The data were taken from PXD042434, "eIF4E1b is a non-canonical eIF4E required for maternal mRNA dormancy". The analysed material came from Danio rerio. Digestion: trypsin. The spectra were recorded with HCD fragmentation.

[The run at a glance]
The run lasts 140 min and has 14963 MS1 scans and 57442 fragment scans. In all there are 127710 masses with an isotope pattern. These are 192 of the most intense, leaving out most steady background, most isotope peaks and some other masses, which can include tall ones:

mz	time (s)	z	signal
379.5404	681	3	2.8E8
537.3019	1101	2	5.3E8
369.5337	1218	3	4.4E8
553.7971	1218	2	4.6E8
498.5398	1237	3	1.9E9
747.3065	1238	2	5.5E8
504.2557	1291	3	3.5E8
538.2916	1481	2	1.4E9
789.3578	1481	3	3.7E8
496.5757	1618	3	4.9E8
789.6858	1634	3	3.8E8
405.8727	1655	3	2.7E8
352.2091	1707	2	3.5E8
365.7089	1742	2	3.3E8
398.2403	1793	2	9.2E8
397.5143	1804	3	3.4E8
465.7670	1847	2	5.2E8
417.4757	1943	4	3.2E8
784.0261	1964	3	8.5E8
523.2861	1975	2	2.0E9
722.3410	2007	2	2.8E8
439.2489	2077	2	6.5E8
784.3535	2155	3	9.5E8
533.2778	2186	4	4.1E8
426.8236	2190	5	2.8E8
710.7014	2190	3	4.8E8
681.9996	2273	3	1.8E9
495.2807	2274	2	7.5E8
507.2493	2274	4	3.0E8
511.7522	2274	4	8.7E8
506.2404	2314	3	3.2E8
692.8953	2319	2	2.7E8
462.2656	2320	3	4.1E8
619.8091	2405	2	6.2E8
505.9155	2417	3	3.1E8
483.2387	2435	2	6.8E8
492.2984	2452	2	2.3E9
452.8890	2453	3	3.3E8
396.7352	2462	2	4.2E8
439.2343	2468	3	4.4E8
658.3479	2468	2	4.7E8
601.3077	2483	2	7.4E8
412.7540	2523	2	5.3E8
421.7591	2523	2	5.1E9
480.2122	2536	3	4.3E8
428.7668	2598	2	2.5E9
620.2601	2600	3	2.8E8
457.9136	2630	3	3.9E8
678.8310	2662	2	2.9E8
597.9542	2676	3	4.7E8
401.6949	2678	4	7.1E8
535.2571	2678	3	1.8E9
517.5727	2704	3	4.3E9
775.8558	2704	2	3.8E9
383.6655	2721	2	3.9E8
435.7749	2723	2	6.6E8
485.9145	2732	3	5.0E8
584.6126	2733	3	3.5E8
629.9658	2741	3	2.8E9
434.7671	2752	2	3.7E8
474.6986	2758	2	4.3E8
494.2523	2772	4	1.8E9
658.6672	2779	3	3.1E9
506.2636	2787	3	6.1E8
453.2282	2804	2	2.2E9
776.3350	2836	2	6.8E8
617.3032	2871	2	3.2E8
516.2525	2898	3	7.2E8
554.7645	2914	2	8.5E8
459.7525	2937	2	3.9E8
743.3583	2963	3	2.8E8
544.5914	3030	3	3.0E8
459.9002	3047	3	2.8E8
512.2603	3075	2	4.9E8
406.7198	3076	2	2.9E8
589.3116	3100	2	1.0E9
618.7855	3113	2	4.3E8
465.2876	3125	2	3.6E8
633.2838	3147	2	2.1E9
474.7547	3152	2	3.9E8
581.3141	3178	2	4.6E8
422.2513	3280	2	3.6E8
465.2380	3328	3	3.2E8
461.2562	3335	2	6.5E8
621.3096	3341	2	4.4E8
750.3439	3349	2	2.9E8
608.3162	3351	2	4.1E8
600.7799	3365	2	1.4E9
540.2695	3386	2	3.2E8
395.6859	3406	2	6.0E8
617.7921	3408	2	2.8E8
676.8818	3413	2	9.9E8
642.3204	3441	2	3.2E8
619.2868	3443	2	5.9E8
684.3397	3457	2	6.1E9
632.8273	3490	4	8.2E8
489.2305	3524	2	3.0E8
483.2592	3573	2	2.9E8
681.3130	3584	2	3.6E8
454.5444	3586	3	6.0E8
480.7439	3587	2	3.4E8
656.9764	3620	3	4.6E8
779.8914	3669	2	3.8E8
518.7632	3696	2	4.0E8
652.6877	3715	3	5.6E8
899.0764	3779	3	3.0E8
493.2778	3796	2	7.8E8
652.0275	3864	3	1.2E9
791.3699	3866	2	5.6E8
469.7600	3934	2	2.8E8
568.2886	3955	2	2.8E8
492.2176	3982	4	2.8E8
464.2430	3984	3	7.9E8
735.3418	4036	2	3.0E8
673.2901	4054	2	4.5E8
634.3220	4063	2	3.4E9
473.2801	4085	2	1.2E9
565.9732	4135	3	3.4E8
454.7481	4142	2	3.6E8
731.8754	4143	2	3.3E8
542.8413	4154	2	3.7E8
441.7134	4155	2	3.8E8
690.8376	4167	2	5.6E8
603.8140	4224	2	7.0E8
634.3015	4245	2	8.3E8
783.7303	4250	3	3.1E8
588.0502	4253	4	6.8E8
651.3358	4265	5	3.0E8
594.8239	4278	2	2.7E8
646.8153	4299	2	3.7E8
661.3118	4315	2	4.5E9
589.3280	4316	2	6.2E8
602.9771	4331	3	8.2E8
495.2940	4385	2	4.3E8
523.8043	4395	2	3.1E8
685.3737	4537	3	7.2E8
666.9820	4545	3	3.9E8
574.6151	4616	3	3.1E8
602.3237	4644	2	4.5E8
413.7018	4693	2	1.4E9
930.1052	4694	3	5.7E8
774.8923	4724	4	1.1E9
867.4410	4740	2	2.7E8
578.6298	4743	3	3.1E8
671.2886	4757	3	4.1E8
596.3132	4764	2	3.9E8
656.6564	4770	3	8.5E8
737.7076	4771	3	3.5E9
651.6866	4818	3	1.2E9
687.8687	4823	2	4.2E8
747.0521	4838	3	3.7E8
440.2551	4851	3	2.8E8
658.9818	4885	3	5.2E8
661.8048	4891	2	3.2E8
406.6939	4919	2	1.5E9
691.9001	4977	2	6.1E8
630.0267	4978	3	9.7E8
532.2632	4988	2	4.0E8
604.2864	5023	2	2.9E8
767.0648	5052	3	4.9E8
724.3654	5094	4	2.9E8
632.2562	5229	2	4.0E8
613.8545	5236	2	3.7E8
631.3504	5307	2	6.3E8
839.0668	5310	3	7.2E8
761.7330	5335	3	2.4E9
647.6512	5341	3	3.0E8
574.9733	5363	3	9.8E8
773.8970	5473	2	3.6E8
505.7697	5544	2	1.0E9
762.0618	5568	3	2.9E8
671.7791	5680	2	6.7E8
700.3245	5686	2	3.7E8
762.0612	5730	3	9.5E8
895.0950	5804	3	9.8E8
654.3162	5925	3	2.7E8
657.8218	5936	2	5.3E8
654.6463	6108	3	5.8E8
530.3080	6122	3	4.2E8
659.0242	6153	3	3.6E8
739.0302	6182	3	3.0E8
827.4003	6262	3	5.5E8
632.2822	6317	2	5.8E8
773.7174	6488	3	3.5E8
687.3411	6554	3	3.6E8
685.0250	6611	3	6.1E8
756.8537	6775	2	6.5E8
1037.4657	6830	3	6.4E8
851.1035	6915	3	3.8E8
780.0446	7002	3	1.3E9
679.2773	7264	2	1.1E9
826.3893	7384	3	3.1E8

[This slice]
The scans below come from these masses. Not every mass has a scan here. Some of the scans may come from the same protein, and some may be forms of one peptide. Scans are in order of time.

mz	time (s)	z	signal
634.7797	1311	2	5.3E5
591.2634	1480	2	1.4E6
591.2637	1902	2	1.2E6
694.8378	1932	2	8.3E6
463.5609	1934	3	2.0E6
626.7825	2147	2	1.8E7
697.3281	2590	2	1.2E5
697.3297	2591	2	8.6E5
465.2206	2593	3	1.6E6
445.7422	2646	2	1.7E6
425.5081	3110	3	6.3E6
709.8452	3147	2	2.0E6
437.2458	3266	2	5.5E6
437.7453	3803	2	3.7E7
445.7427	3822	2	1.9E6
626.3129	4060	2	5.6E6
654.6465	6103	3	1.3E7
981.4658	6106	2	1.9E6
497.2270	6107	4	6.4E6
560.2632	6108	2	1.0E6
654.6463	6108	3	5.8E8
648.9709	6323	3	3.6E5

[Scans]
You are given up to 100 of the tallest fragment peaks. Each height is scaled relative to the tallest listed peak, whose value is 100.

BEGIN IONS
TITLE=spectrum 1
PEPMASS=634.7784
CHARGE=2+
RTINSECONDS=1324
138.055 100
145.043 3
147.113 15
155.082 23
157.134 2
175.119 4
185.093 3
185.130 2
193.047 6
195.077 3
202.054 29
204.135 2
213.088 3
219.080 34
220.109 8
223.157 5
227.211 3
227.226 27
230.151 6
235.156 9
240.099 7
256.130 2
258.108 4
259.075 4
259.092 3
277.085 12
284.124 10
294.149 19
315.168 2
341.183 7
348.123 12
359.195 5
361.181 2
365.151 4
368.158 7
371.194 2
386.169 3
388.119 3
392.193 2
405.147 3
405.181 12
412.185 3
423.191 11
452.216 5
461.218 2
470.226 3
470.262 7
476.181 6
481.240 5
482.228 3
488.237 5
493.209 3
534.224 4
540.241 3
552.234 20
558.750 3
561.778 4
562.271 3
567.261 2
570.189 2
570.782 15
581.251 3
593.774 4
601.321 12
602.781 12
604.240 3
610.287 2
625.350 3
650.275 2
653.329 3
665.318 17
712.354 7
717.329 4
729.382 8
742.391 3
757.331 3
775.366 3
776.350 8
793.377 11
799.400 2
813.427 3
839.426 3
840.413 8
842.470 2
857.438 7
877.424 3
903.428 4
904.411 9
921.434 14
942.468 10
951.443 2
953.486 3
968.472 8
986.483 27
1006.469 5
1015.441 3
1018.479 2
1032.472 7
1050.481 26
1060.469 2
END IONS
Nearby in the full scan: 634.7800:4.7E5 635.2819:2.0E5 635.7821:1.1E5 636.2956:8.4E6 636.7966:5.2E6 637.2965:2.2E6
Assigned peaks:
y1	147.113
b2-CH4SO	155.082
b2	219.080
y2-CH4SO	230.151
b3-CH4SO	284.124
y2	294.149
b3	348.123
y3-CH4SO	359.195
internal EQQ-H2O	368.158
internal QLE	371.194
internal EQQ	386.169
internal M[Oxidation]EQ	405.147
y3-H2O	405.181
b4-CH4SO	412.185
y3	423.191
y7-H2O^2+	452.216
y7^2+	461.218
b4	476.181
y4-CH4SO	488.237
y4-H2O	534.224
b5-CH4SO	540.241
y4	552.234
y5-CH4SO	601.321
parent-CH4SO^2+	602.781
b5	604.240
b6-CH4SO	653.329
y5	665.318
b6	717.329
y6-CH4SO	729.382
y6-H2O	775.366
y6-NH3	776.350
y6	793.377
y7-CH4SO	857.438
y7-H2O	903.428
y7-NH3	904.411
y7	921.434
y8-CH4SO	986.483
y8-H2O	1032.472
y8	1050.481
Proposed sequence: AM[Oxidation]EQQLEEM[Oxidation]K (confidence 99%)
Protein: Myosin-9 isoform X1 (myh9b, A0AC58J082)

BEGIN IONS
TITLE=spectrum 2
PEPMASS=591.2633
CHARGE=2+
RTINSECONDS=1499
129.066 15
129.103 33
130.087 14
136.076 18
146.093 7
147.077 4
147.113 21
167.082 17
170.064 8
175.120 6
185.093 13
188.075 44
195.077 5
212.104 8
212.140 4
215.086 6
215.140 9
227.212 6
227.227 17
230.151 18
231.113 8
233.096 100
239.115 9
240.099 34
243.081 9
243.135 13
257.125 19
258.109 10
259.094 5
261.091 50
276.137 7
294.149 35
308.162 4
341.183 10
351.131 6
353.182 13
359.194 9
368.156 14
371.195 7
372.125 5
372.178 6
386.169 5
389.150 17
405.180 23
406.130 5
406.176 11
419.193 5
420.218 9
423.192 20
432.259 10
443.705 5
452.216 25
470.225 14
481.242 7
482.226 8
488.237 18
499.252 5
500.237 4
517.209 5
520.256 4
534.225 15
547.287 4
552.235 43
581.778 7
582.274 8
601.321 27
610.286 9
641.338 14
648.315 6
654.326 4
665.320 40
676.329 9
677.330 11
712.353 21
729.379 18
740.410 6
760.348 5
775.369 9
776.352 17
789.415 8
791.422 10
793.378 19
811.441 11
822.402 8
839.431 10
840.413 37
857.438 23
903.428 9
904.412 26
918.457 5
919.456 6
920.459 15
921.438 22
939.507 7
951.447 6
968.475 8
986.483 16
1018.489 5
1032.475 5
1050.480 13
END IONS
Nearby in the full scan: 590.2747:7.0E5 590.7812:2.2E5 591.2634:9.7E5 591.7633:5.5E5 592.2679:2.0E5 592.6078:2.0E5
Against scan 1, this peptide measures about 87.03 Da lighter. Recurring here: scan 1's y1, y2, y3, y4, y5, y6, y7 and y8. Moved by the same mass: that scan's b3 to 261.091 (b2 here), b4 to 389.150 (b3 here), b5 to 517.209 (b4 here).
Assigned peaks:
y1-H2O	129.103
y1-NH3	130.087
y1	147.113
y2-CH4SO	230.151
a2	233.096
b2-H2O	243.081
b2	261.091
y2-H2O	276.137
y2	294.149
internal QLE-H2O	353.182
y3-CH4SO	359.194
internal EQQ-H2O	368.156
internal QLE	371.195
b3-NH3	372.125
internal LEE	372.178
internal EQQ	386.169
b3	389.150
y3-H2O	405.180
internal EEM[Oxidation]	406.130
y3	423.192
y7-H2O^2+	452.216
y4-CH4SO	488.237
internal EQQL	499.252
internal QLEE	500.237
b4	517.209
y4-H2O	534.225
y4	552.235
y5-CH4SO	601.321
y5	665.320
y6-CH4SO	729.379
y6-H2O	775.369
y6-NH3	776.352
y6	793.378
y7-CH4SO	857.438
y7-H2O	903.428
y7-NH3	904.412
y7	921.438
y8-CH4SO	986.483
y8-H2O	1032.475
y8	1050.480
Proposed sequence: MEQQLEEM[Oxidation]K (confidence 99%)
Protein: Myosin-9 isoform X1 (myh9b, A0AC58J082)

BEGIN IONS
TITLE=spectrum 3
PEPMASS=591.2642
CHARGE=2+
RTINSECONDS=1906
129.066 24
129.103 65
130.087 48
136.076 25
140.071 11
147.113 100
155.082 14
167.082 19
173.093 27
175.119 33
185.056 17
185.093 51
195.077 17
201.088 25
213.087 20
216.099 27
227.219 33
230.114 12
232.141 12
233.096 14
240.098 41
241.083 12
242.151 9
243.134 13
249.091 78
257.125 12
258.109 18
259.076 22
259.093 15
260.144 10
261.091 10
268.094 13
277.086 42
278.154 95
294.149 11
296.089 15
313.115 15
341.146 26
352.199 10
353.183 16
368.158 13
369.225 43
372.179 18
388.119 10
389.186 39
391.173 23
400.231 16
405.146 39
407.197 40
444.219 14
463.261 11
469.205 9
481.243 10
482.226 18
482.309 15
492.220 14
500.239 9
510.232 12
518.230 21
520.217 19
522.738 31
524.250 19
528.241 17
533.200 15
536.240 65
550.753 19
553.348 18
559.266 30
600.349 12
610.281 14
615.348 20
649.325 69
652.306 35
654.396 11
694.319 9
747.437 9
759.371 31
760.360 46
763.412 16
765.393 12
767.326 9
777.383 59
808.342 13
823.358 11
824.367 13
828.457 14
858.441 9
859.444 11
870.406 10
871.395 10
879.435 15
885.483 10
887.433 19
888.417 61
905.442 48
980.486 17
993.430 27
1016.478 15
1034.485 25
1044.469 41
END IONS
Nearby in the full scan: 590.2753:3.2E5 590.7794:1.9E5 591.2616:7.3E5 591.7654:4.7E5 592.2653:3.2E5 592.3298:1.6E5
Assigned peaks:
y1-H2O	129.103
y1-NH3	130.087
y1	147.113
b2-CH4SO	213.087
internal EQ-CO	230.114
internal EM-CO	233.096
internal EQ-H2O	240.098
internal EE-H2O	241.083
internal QL	242.151
internal LE	243.134
a2	249.091
internal QQ	257.125
internal EQ	258.109
b2-H2O	259.076
internal EE	259.093
y2-H2O	260.144
internal EM	261.091
b2	277.086
y2	278.154
b3-CH4SO	341.146
internal LEE	372.179
b3-NH3	388.119
y3-H2O	389.186
b3	405.146
y3	407.197
y7-H2O^2+	444.219
b4-CH4SO	469.205
internal QLEE	500.239
y4-H2O	518.230
b4	533.200
y4	536.240
parent-CH4SO^2+	559.266
y5	649.325
y6-H2O	759.371
y6-NH3	760.360
y6	777.383
y7-H2O	887.433
y7-NH3	888.417
y7	905.442
y8-H2O	1016.478
y8	1034.485
Proposed sequence: M[Oxidation]EQQLEEMK (confidence 99%)
Protein: Myosin-9 isoform X1 (myh9b, A0AC58J082)

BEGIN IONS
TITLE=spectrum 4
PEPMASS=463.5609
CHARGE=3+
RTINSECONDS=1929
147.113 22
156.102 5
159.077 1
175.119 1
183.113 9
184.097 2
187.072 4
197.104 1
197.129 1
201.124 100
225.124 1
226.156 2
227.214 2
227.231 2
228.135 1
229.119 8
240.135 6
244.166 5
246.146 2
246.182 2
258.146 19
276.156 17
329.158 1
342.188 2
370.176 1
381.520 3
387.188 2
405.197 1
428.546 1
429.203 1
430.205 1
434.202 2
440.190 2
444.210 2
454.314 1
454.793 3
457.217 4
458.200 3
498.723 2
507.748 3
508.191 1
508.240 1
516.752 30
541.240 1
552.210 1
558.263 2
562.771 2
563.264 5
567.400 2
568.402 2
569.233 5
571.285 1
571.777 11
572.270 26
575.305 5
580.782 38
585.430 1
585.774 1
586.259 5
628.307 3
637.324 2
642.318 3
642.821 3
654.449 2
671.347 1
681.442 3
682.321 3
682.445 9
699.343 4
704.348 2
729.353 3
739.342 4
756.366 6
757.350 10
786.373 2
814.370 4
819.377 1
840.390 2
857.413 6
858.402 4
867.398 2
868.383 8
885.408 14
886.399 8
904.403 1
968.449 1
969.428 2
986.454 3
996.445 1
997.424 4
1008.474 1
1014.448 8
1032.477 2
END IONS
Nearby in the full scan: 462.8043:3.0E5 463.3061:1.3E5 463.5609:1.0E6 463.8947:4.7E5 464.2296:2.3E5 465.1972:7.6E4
Assigned peaks:
y1	147.113
internal GE-CO	159.077
internal GE	187.072
a2	201.124
b2	229.119
y2-H2O	258.146
y2	276.156
internal GRD	329.158
internal QGR	342.188
y3-H2O	387.188
y3	405.197
y4-H2O	444.210
internal QGRD	457.217
internal GRDE	458.200
y9-H2O^2+	507.748
y9-NH3^2+	508.240
y9^2+	516.752
y10-H2O^2+	571.777
y10-NH3^2+	572.270
y5	575.305
y10^2+	580.782
y11^2+	637.324
y6	704.348
a7	786.373
b7	814.370
y7	819.377
Proposed sequence: DLQGRDELGEEK (confidence 99%)
Protein: Myosin-9 isoform X1 (myh9b, A0AC58J082)

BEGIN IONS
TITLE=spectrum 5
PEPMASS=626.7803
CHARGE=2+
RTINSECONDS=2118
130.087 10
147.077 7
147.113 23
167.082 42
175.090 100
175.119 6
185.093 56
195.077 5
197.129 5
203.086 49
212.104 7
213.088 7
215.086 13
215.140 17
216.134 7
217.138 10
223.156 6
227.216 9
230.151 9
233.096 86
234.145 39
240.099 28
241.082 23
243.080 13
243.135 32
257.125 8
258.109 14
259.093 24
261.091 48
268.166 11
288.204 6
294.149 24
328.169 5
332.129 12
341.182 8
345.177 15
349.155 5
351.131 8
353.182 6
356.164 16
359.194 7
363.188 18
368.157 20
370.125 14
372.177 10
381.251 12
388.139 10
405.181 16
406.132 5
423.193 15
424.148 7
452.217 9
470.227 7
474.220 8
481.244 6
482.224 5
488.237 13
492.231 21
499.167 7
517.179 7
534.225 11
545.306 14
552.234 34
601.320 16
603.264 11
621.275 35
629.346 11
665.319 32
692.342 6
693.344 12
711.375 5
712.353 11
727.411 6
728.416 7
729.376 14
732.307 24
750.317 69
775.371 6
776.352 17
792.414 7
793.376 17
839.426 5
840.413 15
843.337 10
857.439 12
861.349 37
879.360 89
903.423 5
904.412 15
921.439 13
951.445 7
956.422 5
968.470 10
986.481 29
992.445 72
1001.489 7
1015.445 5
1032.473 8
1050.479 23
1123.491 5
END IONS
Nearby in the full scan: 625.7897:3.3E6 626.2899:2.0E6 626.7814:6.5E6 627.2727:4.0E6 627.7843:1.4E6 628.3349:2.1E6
Compared with scan 1, the neutral mass is about 16.00 Da lighter. The peaks in common include that scan's y1, y2, y3, y4, y5, y6, y7 and y8. Shifted by that mass: that scan's b2 to 203.086, b3 to 332.129.
Assigned peaks:
y1-NH3	130.087
y1	147.113
a2	175.090
b2	203.086
y2-CH4SO	230.151
y2	294.149
b3	332.129
y3-CH4SO	359.194
internal LEE	372.177
y3-H2O	405.181
internal EEM[Oxidation]	406.132
y3	423.193
y7-H2O^2+	452.217
y4-CH4SO	488.237
y4-H2O	534.225
y4	552.234
y5-CH4SO	601.320
y5	665.319
y6-CH4SO	729.376
y6-H2O	775.371
y6-NH3	776.352
y6	793.376
y7-CH4SO	857.439
y7-H2O	903.423
y7-NH3	904.412
y7	921.439
y8-CH4SO	986.481
y8-H2O	1032.473
y8	1050.479
Proposed sequence: AMEQQLEEM[Oxidation]K (confidence 99%)
Protein: Myosin-9 isoform X1 (myh9b, A0AC58J082)
Likely co-fragmented peptide: EMLEEEEESK (2+, m/z 626.77): y2 234.145, b2 261.091, y3 363.188, y4 492.231, y5 621.275, y6 750.317, y7 879.360, y8 992.445, y9 1123.491

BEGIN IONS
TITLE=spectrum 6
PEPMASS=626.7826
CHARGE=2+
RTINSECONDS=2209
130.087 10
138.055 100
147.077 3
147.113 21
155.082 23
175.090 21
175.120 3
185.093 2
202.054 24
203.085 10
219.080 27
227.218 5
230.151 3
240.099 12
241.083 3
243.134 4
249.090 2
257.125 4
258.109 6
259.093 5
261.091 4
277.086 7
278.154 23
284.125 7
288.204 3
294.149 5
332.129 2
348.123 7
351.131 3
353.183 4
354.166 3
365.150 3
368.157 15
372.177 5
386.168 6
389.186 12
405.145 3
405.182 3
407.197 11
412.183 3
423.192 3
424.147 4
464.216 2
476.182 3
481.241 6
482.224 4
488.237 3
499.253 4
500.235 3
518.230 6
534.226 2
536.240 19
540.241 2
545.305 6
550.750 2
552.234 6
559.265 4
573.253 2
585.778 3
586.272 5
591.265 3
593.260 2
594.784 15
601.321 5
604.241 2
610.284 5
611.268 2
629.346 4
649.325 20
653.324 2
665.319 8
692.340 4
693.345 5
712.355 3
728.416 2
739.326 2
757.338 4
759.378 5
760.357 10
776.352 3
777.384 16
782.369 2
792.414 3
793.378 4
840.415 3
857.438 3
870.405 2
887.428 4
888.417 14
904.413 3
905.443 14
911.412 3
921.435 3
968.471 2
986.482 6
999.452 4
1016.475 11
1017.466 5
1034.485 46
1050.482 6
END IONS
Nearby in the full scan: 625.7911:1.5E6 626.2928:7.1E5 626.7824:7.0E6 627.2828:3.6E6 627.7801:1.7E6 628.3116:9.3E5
Relative to scan 1, the neutral mass is about 15.99 Da lighter. Shared peaks include that scan's b2, b3, b4, b5 and y1. Shifted by that mass: that scan's y2 to 278.154, y3 to 407.197, y4 to 536.240, y5 to 649.325, y6 to 777.384.
Assigned peaks:
y1-NH3	130.087
y1	147.113
b2-CH4SO	155.082
b2	219.080
y2	278.154
b3-CH4SO	284.125
b3	348.123
internal LEE-H2O	354.166
internal EQQ-H2O	368.157
internal LEE	372.177
internal EQQ	386.168
y3-H2O	389.186
internal M[Oxidation]EQ	405.145
y3	407.197
b4-CH4SO	412.183
b4	476.182
internal EQQL	499.253
internal QLEE	500.235
y4-H2O	518.230
y4	536.240
b5-CH4SO	540.241
y9-CH4SO^2+	559.265
y9^2+	591.265
parent-CH4SO^2+	594.784
b5	604.241
y5	649.325
b6-CH4SO	653.324
y6-H2O	759.378
y6-NH3	760.357
y6	777.384
b7-CH4SO	782.369
y7-H2O	887.428
y7-NH3	888.417
y7	905.443
b8-CH4SO	911.412
y8-H2O	1016.475
y8-NH3	1017.466
y8	1034.485
Proposed sequence: AM[Oxidation]EQQLEEMK (confidence 99%)
Protein: Myosin-9 isoform X1 (myh9b, A0AC58J082)

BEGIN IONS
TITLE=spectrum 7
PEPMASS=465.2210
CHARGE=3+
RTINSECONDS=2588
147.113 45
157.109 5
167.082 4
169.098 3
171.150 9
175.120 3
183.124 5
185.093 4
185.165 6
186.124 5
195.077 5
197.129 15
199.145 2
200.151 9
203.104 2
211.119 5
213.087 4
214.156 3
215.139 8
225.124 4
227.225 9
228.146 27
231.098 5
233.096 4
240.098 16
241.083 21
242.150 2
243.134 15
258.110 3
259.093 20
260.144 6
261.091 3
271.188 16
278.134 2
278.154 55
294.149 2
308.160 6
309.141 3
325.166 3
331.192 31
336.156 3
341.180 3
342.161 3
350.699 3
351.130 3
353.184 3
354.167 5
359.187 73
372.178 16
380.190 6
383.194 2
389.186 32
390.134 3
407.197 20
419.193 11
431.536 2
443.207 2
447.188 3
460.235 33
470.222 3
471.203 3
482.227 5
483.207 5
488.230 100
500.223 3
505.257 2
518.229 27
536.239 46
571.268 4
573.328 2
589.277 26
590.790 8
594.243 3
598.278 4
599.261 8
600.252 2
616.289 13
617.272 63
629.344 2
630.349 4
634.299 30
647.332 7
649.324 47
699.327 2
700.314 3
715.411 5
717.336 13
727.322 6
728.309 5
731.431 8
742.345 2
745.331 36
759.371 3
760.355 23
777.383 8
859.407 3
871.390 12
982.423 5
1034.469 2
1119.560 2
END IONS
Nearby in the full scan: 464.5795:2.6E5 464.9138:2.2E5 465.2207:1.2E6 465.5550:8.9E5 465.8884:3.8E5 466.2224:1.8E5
Compared with scan 6, the neutral mass is about 141.09 Da heavier. The peaks in common include scan 6's y1, y2, y3, y4, y5 and y6. Shifted by that mass: scan 6's b4 to 617.272 (b5 here), b5 to 745.331 (b6 here).
Assigned peaks:
y1	147.113
a2	200.151
b2-NH3	211.119
internal QL-CO	214.156
internal LE-CO	215.139
internal LE-H2O	225.124
b2	228.146
internal EQ[Deamidated]-CO	231.098
internal ME-CO	233.096
internal EQ[Deamidated]-H2O	241.083
internal QL	242.150
internal LE	243.134
internal Q[Deamidated]Q	258.110
internal EQ[Deamidated]	259.093
y2-H2O	260.144
internal ME	261.091
y2	278.154
b5^2+	309.141
y5^2+	325.166
a3	331.192
b3-H2O	341.180
b3-NH3	342.161
internal LEE-H2O	354.167
b3	359.187
internal LEE	372.178
y6-H2O^2+	380.190
y3-H2O	389.186
internal MEQ[Deamidated]	390.134
y3	407.197
a4	460.235
b4-H2O	470.222
b4-NH3	471.203
b4	488.230
y4-H2O	518.229
y4	536.239
a5	589.277
b5-H2O	599.261
b5-NH3	600.252
b5	617.272
y5	649.324
a6	717.336
b6-H2O	727.322
b6-NH3	728.309
b6	745.331
y6-H2O	759.371
y6-NH3	760.355
y6	777.383
Proposed sequence: RAMEQ[Deamidated]QLEEMK (confidence 99%)
Protein: Myosin-9 isoform X1 (myh9b, A0AC58J082)

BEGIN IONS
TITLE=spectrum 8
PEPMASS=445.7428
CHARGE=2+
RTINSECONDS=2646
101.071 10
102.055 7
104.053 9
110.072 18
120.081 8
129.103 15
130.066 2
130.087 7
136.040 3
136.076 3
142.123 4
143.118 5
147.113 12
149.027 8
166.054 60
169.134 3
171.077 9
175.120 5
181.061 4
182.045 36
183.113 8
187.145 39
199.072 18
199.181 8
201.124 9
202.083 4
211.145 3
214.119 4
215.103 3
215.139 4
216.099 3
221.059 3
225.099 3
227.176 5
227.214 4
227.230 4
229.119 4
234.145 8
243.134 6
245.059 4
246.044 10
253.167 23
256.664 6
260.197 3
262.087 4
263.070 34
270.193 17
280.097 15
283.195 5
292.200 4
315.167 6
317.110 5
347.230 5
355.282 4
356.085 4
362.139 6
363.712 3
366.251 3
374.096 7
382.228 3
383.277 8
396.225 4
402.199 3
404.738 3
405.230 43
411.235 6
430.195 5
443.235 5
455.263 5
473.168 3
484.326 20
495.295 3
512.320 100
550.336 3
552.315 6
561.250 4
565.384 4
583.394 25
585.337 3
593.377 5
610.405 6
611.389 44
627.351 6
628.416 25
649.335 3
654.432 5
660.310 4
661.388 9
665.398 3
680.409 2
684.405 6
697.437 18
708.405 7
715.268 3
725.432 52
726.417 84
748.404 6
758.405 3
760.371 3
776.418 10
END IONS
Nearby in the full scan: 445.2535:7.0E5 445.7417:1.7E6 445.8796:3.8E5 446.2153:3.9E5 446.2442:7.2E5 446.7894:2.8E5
Assigned peaks:
Imm-E	102.055
Imm-M	104.053
y1	166.054
y2-CH4SO	216.099
b2-NH3	253.167
b4^2+	256.664
y2-H2O	262.087
y2-NH3	263.070
b2	270.193
y2	280.097
y3-CH4SO	315.167
a3	355.282
y3-NH3	362.139
b3-NH3	366.251
b3	383.277
a4	484.326
b4-NH3	495.295
b4	512.320
a5	583.394
b5-H2O	593.377
b5	611.389
a6	697.437
b6-NH3	708.405
b6	725.432
y6-NH3	760.371
Proposed sequence: LRLEVNM[Oxidation] (confidence 98%)
Protein: Myosin-9 isoform X1 (myh9b, A0AC58J082)

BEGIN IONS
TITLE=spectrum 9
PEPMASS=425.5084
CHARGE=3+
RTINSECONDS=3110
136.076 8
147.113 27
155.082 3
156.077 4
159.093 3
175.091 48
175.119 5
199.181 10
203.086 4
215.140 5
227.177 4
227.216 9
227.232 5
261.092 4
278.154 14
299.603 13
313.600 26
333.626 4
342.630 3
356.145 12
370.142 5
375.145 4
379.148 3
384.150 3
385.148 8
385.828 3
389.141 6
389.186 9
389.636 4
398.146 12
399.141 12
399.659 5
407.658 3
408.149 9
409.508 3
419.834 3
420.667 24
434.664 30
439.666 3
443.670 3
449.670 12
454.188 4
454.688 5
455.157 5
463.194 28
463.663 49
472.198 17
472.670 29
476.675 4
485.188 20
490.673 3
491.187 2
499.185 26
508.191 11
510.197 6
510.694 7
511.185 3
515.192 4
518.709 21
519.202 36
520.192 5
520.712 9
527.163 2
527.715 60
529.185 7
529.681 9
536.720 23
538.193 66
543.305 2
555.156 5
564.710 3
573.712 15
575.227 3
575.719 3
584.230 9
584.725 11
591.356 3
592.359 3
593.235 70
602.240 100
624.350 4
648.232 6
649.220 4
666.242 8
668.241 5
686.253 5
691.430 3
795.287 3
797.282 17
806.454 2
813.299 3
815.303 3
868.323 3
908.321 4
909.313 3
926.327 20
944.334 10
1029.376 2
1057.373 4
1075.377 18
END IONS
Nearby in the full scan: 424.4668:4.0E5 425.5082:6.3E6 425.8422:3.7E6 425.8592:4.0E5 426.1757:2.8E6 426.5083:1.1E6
Compared with scan 6, the neutral mass is about 21.95 Da heavier. The peaks in common include scan 6's y1 and y2. Moved by the same mass, divided by the ion's charge: scan 6's y9^2+ to 602.240.
Assigned peaks:
y1	147.113
a2	175.091
b2	203.086
y2	278.154
y3-H2O	389.186
parent-NH3^3+	419.834
y8-H2O^2+	527.715
y8^2+	536.720
internal ME[Cation:Ca]QQ	555.156
y9-H2O^2+	593.235
y9^2+	602.240
b7	868.323
Proposed sequence: AMEQQLEEMK with a calcium ion in place of two protons (+37.947 Da); the site is not settled (confidence 90%)
Protein: Myosin-9 isoform X1 (myh9b, A0AC58J082)

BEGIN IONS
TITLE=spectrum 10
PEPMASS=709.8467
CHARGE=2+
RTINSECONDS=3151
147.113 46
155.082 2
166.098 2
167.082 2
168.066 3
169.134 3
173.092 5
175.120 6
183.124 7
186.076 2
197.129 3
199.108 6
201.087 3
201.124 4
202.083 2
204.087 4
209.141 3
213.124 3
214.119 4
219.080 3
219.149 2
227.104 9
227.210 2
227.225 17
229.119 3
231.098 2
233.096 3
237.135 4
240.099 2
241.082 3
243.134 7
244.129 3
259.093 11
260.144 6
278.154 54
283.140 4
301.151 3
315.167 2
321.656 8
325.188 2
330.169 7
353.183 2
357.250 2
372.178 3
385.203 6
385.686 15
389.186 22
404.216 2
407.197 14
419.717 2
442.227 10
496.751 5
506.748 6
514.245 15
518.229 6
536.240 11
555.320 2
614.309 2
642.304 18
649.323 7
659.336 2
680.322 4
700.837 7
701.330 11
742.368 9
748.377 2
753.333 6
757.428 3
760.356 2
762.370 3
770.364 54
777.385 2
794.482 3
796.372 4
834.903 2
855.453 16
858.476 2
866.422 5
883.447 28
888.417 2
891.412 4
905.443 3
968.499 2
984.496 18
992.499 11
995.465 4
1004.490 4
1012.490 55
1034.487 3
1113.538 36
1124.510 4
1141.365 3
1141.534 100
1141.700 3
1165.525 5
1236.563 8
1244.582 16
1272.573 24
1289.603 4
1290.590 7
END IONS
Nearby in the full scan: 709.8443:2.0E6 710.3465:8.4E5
Against scan 7, the neutral mass is about 25.04 Da heavier. The peaks in common include scan 7's y1, y2, y3, y4, y5 and y6. Shifted by that mass, divided by the ion's charge: that scan's b5 to 642.304, b5^2+ to 321.656, b6 to 770.364.
Assigned peaks:
y1	147.113
b1	183.124
internal EE-CO	231.098
b2-NH3	237.135
internal EE-H2O	241.082
internal LE	243.134
internal EE	259.093
y2-H2O	260.144
y2	278.154
b5^2+	321.656
internal LEE	372.178
b3	385.203
b6^2+	385.686
y3-H2O	389.186
y3	407.197
b7^2+	442.227
b8^2+	506.748
b4	514.245
y4-H2O	518.229
y4	536.240
a5	614.309
b5	642.304
y5	649.323
parent-H2O^2+	700.837
parent-NH3^2+	701.330
a6	742.368
b6-NH3	753.333
y6-NH3	760.356
b6	770.364
y6	777.385
a7	855.453
b7-NH3	866.422
b7	883.447
y7-NH3	888.417
y7	905.443
a8	984.496
b8-NH3	995.465
b8	1012.490
y8	1034.487
a9	1113.538
b9-NH3	1124.510
b9	1141.534
y9	1165.525
y10	1236.563
a10	1244.582
b10	1272.573
Proposed sequence: [Delta:H(2)C(2)]-RAMEQQLEEMK (confidence 85%)
Protein: Myosin-9 isoform X1 (myh9b, A0AC58J082)

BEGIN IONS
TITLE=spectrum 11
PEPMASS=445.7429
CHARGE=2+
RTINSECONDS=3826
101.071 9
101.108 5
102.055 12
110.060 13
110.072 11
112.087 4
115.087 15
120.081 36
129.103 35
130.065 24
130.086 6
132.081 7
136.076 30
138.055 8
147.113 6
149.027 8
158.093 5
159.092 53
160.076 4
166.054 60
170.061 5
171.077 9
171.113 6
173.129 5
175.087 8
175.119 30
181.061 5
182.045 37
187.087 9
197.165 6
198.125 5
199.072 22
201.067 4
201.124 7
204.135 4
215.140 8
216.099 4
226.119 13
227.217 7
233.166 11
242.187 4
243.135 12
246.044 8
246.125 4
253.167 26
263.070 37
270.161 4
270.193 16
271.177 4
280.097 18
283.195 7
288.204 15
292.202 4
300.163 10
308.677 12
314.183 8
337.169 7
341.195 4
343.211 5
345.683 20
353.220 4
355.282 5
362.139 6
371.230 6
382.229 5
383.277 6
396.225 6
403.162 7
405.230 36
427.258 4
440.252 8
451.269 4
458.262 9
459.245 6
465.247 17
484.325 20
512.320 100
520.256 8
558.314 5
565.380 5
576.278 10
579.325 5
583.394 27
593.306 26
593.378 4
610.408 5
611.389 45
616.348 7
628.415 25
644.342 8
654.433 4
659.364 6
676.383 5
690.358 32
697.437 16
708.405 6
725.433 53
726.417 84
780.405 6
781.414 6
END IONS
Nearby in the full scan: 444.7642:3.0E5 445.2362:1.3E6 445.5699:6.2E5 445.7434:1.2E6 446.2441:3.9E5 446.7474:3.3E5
Same precursor as scan 8, but 20 min later. The peaks in common include scan 8's b2, b3, b4, b5, b6, y1 and y2.
Assigned peaks:
Imm-E	102.055
Imm-R-NH3	112.087
y1	166.054
y2-CH4SO	216.099
b2-NH3	253.167
y2-NH3	263.070
b2	270.193
y2	280.097
a3	355.282
y3-NH3	362.139
b3	383.277
a4	484.325
b4	512.320
a5	583.394
b5-H2O	593.378
b5	611.389
a6	697.437
b6-NH3	708.405
b6	725.433
Proposed sequence: LRLEVNM[Oxidation] (confidence 98%)
Protein: Myosin-9 isoform X1 (myh9b, A0AC58J082)

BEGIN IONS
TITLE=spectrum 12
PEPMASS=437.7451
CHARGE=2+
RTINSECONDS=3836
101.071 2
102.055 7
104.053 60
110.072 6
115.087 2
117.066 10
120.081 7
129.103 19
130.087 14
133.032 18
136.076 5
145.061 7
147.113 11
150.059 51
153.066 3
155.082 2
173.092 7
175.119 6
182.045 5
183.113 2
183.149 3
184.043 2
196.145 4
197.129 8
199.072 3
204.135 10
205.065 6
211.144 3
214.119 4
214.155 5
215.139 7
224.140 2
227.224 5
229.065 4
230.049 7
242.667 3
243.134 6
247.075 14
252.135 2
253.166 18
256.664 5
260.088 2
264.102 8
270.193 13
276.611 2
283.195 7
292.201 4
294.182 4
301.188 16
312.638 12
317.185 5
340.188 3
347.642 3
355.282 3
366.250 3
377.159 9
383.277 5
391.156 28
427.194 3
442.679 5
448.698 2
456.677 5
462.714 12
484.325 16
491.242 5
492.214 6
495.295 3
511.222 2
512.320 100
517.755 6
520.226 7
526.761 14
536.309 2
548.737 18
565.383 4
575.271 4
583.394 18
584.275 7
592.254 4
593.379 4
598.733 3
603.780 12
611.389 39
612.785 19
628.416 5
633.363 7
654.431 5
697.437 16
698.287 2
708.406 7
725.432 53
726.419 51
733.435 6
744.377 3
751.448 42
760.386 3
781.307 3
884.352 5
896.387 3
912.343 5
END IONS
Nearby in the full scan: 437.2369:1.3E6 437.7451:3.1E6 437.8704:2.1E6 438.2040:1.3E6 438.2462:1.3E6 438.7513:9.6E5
Relative to scan 8, the neutral mass is about 16.00 Da lighter. Shared peaks include scan 8's b2, b3, b4, b4^2+, b5 and b6. Shifted by that mass: that scan's y1 to 150.059, y2 to 264.102.
Assigned peaks:
Imm-E	102.055
Imm-M	104.053
y1	150.059
y2-NH3	247.075
b2-NH3	253.166
b4^2+	256.664
y2	264.102
b2	270.193
a3	355.282
b3-NH3	366.250
b3	383.277
a4	484.325
y4	492.214
b4-NH3	495.295
b4	512.320
a5	583.394
b5-H2O	593.379
b5	611.389
a6	697.437
b6-NH3	708.406
b6	725.432
y6-NH3	744.377
Proposed sequence: LRLEVNM (confidence 95%)
Protein: Myosin-9 isoform X1 (myh9b, A0AC58J082)

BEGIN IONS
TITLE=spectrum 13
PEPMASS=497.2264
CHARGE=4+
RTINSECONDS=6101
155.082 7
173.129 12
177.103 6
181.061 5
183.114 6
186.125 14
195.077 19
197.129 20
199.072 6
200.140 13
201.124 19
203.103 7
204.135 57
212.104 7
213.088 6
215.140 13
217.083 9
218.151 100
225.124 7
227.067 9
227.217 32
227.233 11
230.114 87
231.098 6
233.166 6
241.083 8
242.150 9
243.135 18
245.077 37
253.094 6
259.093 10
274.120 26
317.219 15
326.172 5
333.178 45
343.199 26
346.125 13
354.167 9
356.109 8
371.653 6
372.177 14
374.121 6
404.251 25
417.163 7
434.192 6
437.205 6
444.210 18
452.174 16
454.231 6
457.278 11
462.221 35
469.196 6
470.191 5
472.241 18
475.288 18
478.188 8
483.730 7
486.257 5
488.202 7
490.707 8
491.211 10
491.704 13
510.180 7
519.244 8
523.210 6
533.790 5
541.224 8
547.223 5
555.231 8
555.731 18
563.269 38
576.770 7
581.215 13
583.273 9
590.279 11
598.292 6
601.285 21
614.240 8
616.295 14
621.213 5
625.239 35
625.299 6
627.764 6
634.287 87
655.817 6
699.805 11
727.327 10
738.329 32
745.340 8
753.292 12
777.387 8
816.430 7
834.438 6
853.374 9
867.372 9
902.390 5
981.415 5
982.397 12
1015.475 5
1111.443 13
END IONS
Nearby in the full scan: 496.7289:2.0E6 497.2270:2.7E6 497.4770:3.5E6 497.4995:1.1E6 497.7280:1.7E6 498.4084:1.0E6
Assigned peaks:
y2-H2O	200.140
y2-NH3	201.124
b2-H2O	212.104
b2-NH3	213.088
y2	218.151
b2	230.114
b3-NH3	326.172
y3	333.178
b3	343.199
internal TED	346.125
internal EDE-H2O	356.109
internal EDE	374.121
internal ATED	417.163
y4-H2O	444.210
b4-H2O	454.231
y4	462.221
b4	472.241
y5	563.269
y6-H2O	616.295
b5	625.239
b6	738.329
y7-NH3	745.340
b7	867.372
b8	982.397
b9	1111.443
Proposed sequence: TQLEELEDELQATEDAK with an aluminium ion in place of three protons (+23.958 Da); the site is not settled (confidence 90%)
Protein: Myosin-9 isoform X1 (myh9b, A0AC58J082)

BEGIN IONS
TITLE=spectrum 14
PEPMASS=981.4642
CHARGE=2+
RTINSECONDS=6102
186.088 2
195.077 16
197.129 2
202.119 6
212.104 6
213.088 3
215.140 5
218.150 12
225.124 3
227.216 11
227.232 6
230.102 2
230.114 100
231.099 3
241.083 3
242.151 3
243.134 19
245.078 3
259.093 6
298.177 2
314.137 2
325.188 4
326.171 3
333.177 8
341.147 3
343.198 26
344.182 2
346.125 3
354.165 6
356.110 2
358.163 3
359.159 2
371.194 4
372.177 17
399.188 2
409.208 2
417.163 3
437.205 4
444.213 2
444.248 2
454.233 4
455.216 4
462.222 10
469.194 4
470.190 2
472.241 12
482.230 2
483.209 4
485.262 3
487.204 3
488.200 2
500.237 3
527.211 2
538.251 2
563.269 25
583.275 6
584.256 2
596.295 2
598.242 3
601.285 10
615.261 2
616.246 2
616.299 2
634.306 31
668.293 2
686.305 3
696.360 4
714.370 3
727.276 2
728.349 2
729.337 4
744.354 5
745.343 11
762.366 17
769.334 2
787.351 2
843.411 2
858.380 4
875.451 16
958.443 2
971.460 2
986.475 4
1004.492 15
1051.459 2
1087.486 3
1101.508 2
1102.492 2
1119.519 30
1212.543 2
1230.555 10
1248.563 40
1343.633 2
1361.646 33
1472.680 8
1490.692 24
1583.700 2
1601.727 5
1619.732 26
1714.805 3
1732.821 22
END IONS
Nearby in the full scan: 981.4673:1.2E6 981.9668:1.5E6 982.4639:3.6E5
Relative to scan 13, this peptide measures about 23.96 Da lighter. The peaks in common include scan 13's b2, b3, b4, y2, y3, y4 and y5. Moved by the same mass: that scan's b5 to 601.285, b6 to 714.370, b7 to 843.411, b8 to 958.443, b9 to 1087.486.
Assigned peaks:
a2	202.119
b2-H2O	212.104
b2-NH3	213.088
internal LE-CO	215.140
y2	218.150
internal LE-H2O	225.124
b2	230.114
internal TE	231.099
internal EE-H2O	241.083
internal QL	242.151
internal LE	243.134
internal ED	245.078
internal EE	259.093
b3-H2O	325.188
b3-NH3	326.171
y3	333.177
b3	343.198
internal TED	346.125
internal LEE-H2O	354.165
internal LED	358.163
internal QLE	371.194
internal LEE	372.177
internal ATED	417.163
y4-H2O	444.213
a4	444.248
b4-H2O	454.233
b4-NH3	455.216
y4	462.222
b4	472.241
internal LEEL	485.262
internal ELED	487.204
internal QLEE	500.237
y5	563.269
b5-H2O	583.275
b5-NH3	584.256
b5	601.285
y6-H2O	616.299
y6	634.306
b6-H2O	696.360
b6	714.370
y7-H2O	744.354
y7-NH3	745.343
y7	762.366
b7	843.411
y8	875.451
b8	958.443
y9-H2O	986.475
y9	1004.492
b9	1087.486
y10-H2O	1101.508
y10-NH3	1102.492
y10	1119.519
y11-H2O	1230.555
y11	1248.563
y12-H2O	1343.633
y12	1361.646
y13-H2O	1472.680
y13	1490.692
y14-H2O	1601.727
y14	1619.732
y15-H2O	1714.805
y15	1732.821
Proposed sequence: TQLEELEDELQATEDAK (confidence 99%)
Protein: Myosin-9 isoform X1 (myh9b, A0AC58J082)

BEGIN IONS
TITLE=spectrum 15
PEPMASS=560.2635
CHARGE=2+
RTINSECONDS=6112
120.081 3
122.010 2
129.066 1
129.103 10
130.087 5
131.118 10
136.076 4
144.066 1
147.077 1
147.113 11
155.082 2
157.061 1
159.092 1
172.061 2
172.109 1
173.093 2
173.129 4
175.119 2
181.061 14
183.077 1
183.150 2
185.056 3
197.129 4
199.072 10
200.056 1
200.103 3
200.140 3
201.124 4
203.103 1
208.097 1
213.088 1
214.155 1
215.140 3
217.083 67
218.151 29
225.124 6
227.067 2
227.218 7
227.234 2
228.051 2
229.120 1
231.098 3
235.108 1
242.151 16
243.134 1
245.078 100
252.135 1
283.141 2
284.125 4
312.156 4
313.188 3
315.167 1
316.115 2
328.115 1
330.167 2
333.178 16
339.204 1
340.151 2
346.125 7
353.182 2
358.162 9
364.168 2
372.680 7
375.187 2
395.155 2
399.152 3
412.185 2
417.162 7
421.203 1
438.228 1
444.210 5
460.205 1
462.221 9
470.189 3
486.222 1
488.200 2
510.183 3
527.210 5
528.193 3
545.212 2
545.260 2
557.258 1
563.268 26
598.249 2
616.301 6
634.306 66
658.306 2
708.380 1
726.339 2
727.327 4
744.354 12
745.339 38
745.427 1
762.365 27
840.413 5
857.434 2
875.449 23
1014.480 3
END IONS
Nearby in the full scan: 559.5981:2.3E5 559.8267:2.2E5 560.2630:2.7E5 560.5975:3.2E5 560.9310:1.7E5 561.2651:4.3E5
Compared with scan 14, this peptide measures about 842.40 Da lighter. Recurring here: scan 14's y2, y3, y4, y5, y6, y7 and y8. Shifted by that mass: that scan's b9 to 245.078 (b2 here).
Assigned peaks:
y1-H2O	129.103
y1-NH3	130.087
y1	147.113
internal AT-H2O	155.082
internal QA-CO	172.109
internal AT	173.093
internal QA	200.103
y2-H2O	200.140
y2-NH3	201.124
internal TE-CO	203.103
internal TE-H2O	213.088
internal LQ-CO	214.155
internal EL-CO	215.140
a2	217.083
y2	218.151
internal EL-H2O	225.124
b2-H2O	227.067
internal TE	231.098
internal LQ	242.151
internal EL	243.134
b2	245.078
internal LQA	313.188
y3-H2O	315.167
internal EDA	316.115
internal TED-H2O	328.115
a3	330.167
y3	333.178
b3-H2O	340.151
internal TED	346.125
b3	358.162
y7-H2O^2+	372.680
internal ATED	417.162
y8^2+	438.228
y4-H2O	444.210
y4	462.221
b4	486.222
y5-H2O	545.260
b5	557.258
y5	563.268
y6-H2O	616.301
y6	634.306
b6	658.306
y7-H2O	744.354
y7-NH3	745.339
y7	762.365
y8-H2O	857.434
y8	875.449
Proposed sequence: DELQATEDAK (confidence 99%)
Protein: Myosin-9 isoform X1 (myh9b, A0AC58J082)

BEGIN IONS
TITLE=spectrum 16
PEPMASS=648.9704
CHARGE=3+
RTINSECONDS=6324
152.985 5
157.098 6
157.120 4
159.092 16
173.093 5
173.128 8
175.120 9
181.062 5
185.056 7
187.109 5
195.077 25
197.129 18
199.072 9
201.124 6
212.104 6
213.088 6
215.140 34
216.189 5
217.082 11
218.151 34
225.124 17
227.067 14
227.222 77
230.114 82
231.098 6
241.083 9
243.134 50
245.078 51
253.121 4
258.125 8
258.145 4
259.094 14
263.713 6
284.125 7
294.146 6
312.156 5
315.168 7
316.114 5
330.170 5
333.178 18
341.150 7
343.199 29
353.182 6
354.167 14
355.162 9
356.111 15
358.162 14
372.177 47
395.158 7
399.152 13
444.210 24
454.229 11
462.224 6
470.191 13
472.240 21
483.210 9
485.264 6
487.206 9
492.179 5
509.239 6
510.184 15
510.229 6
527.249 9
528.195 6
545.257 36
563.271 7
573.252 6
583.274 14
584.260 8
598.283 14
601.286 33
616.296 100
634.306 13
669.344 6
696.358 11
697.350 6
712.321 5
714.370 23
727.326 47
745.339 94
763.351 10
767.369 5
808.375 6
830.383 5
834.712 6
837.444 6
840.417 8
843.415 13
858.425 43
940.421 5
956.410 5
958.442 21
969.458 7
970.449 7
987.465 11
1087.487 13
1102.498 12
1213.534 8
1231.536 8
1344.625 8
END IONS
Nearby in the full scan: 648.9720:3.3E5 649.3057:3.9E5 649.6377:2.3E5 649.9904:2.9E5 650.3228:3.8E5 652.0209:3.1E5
Against scan 14, this peptide measures about 17.02 Da lighter. Shared peaks include scan 14's b7, b8, b9, y2, y3, y4, y5 and y6. Moved by the same mass: that scan's y7 to 745.339, y8 to 858.425, y9 to 987.465, y10 to 1102.498, y11 to 1231.536.
Assigned peaks:
internal AT	173.093
internal LQ[Ammonia-loss]-CO	197.129
y2-NH3	201.124
b2-H2O	212.104
b2-NH3	213.088
internal LE-CO	215.140
internal ED-CO	217.082
y2	218.151
internal LQ[Ammonia-loss]	225.124
internal ED-H2O	227.067
b2	230.114
internal TE	231.098
internal EE-H2O	241.083
internal LE	243.134
internal ED	245.078
internal EE	259.094
internal Q[Ammonia-loss]AT	284.125
y3-H2O	315.168
internal EDA	316.114
y3	333.178
b3	343.199
internal ELQ[Ammonia-loss]	354.167
internal LED	358.162
internal LEE	372.177
y4-H2O	444.210
b4-H2O	454.229
y4	462.224
b4	472.240
internal LEEL	485.264
internal ELED	487.206
y5-H2O	545.257
y5	563.271
b5-H2O	583.274
b5-NH3	584.260
b5	601.286
y6-H2O	616.296
y6	634.306
b6-H2O	696.358
b6-NH3	697.350
b6	714.370
y7-H2O	727.326
y7	745.339
y8-H2O	840.417
b7	843.415
y8	858.425
b8-H2O	940.421
b8	958.442
y9-H2O	969.458
y9-NH3	970.449
y9	987.465
b9	1087.487
y10	1102.498
y11-H2O	1213.534
y11	1231.536
y12	1344.625
Proposed sequence: TQLEELEDELQ[Ammonia-loss]ATEDAK (confidence 75%)
Protein: Myosin-9 isoform X1 (myh9b, A0AC58J082), if the peptide is right

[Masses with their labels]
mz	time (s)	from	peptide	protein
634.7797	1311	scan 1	AM[Oxidation]EQQLEEM[Oxidation]K	myh9b
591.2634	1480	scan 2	MEQQLEEM[Oxidation]K	myh9b
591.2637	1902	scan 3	M[Oxidation]EQQLEEMK	myh9b
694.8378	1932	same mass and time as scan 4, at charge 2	DLQGRDELGEEK	myh9b
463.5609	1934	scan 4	DLQGRDELGEEK	myh9b
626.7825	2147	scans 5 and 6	AM[Oxidation]EQQLEEMK	myh9b
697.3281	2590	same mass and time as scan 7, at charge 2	RAMEQ[Deamidated]QLEEMK	myh9b
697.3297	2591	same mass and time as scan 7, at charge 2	RAMEQ[Deamidated]QLEEMK	myh9b
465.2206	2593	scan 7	RAMEQ[Deamidated]QLEEMK	myh9b
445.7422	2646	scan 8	LRLEVNM[Oxidation]	myh9b
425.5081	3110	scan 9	AMEQQLEEMK with a calcium ion in place of two protons (+37.947 Da); the site is not settled	myh9b
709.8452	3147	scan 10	[Delta:H(2)C(2)]-RAMEQQLEEMK	myh9b
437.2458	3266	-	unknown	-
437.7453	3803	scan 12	LRLEVNM	myh9b
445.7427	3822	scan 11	LRLEVNM[Oxidation]	myh9b
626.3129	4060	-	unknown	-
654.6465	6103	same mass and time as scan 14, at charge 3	TQLEELEDELQATEDAK	myh9b
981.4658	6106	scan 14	TQLEELEDELQATEDAK	myh9b
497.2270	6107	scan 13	TQLEELEDELQATEDAK with an aluminium ion in place of three protons (+23.958 Da) (unlocalised)	myh9b
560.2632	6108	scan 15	DELQATEDAK	myh9b
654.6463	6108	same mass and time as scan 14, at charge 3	TQLEELEDELQATEDAK	myh9b
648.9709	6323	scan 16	TQLEELEDELQ[Ammonia-loss]ATEDAK (uncertain)	myh9b, if the peptide is right

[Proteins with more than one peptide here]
- Scans 1, 2, 3, 4, 5, 6, 7, 8, 9, 10, 11, 12, 13, 14 and 15: 7 peptides of Myosin-9 isoform X1 (myh9b, A0AC58J082). These scans cover residues 1531-1565 and 1575-1586 of its 1960 residues. Scan 16 may belong here too.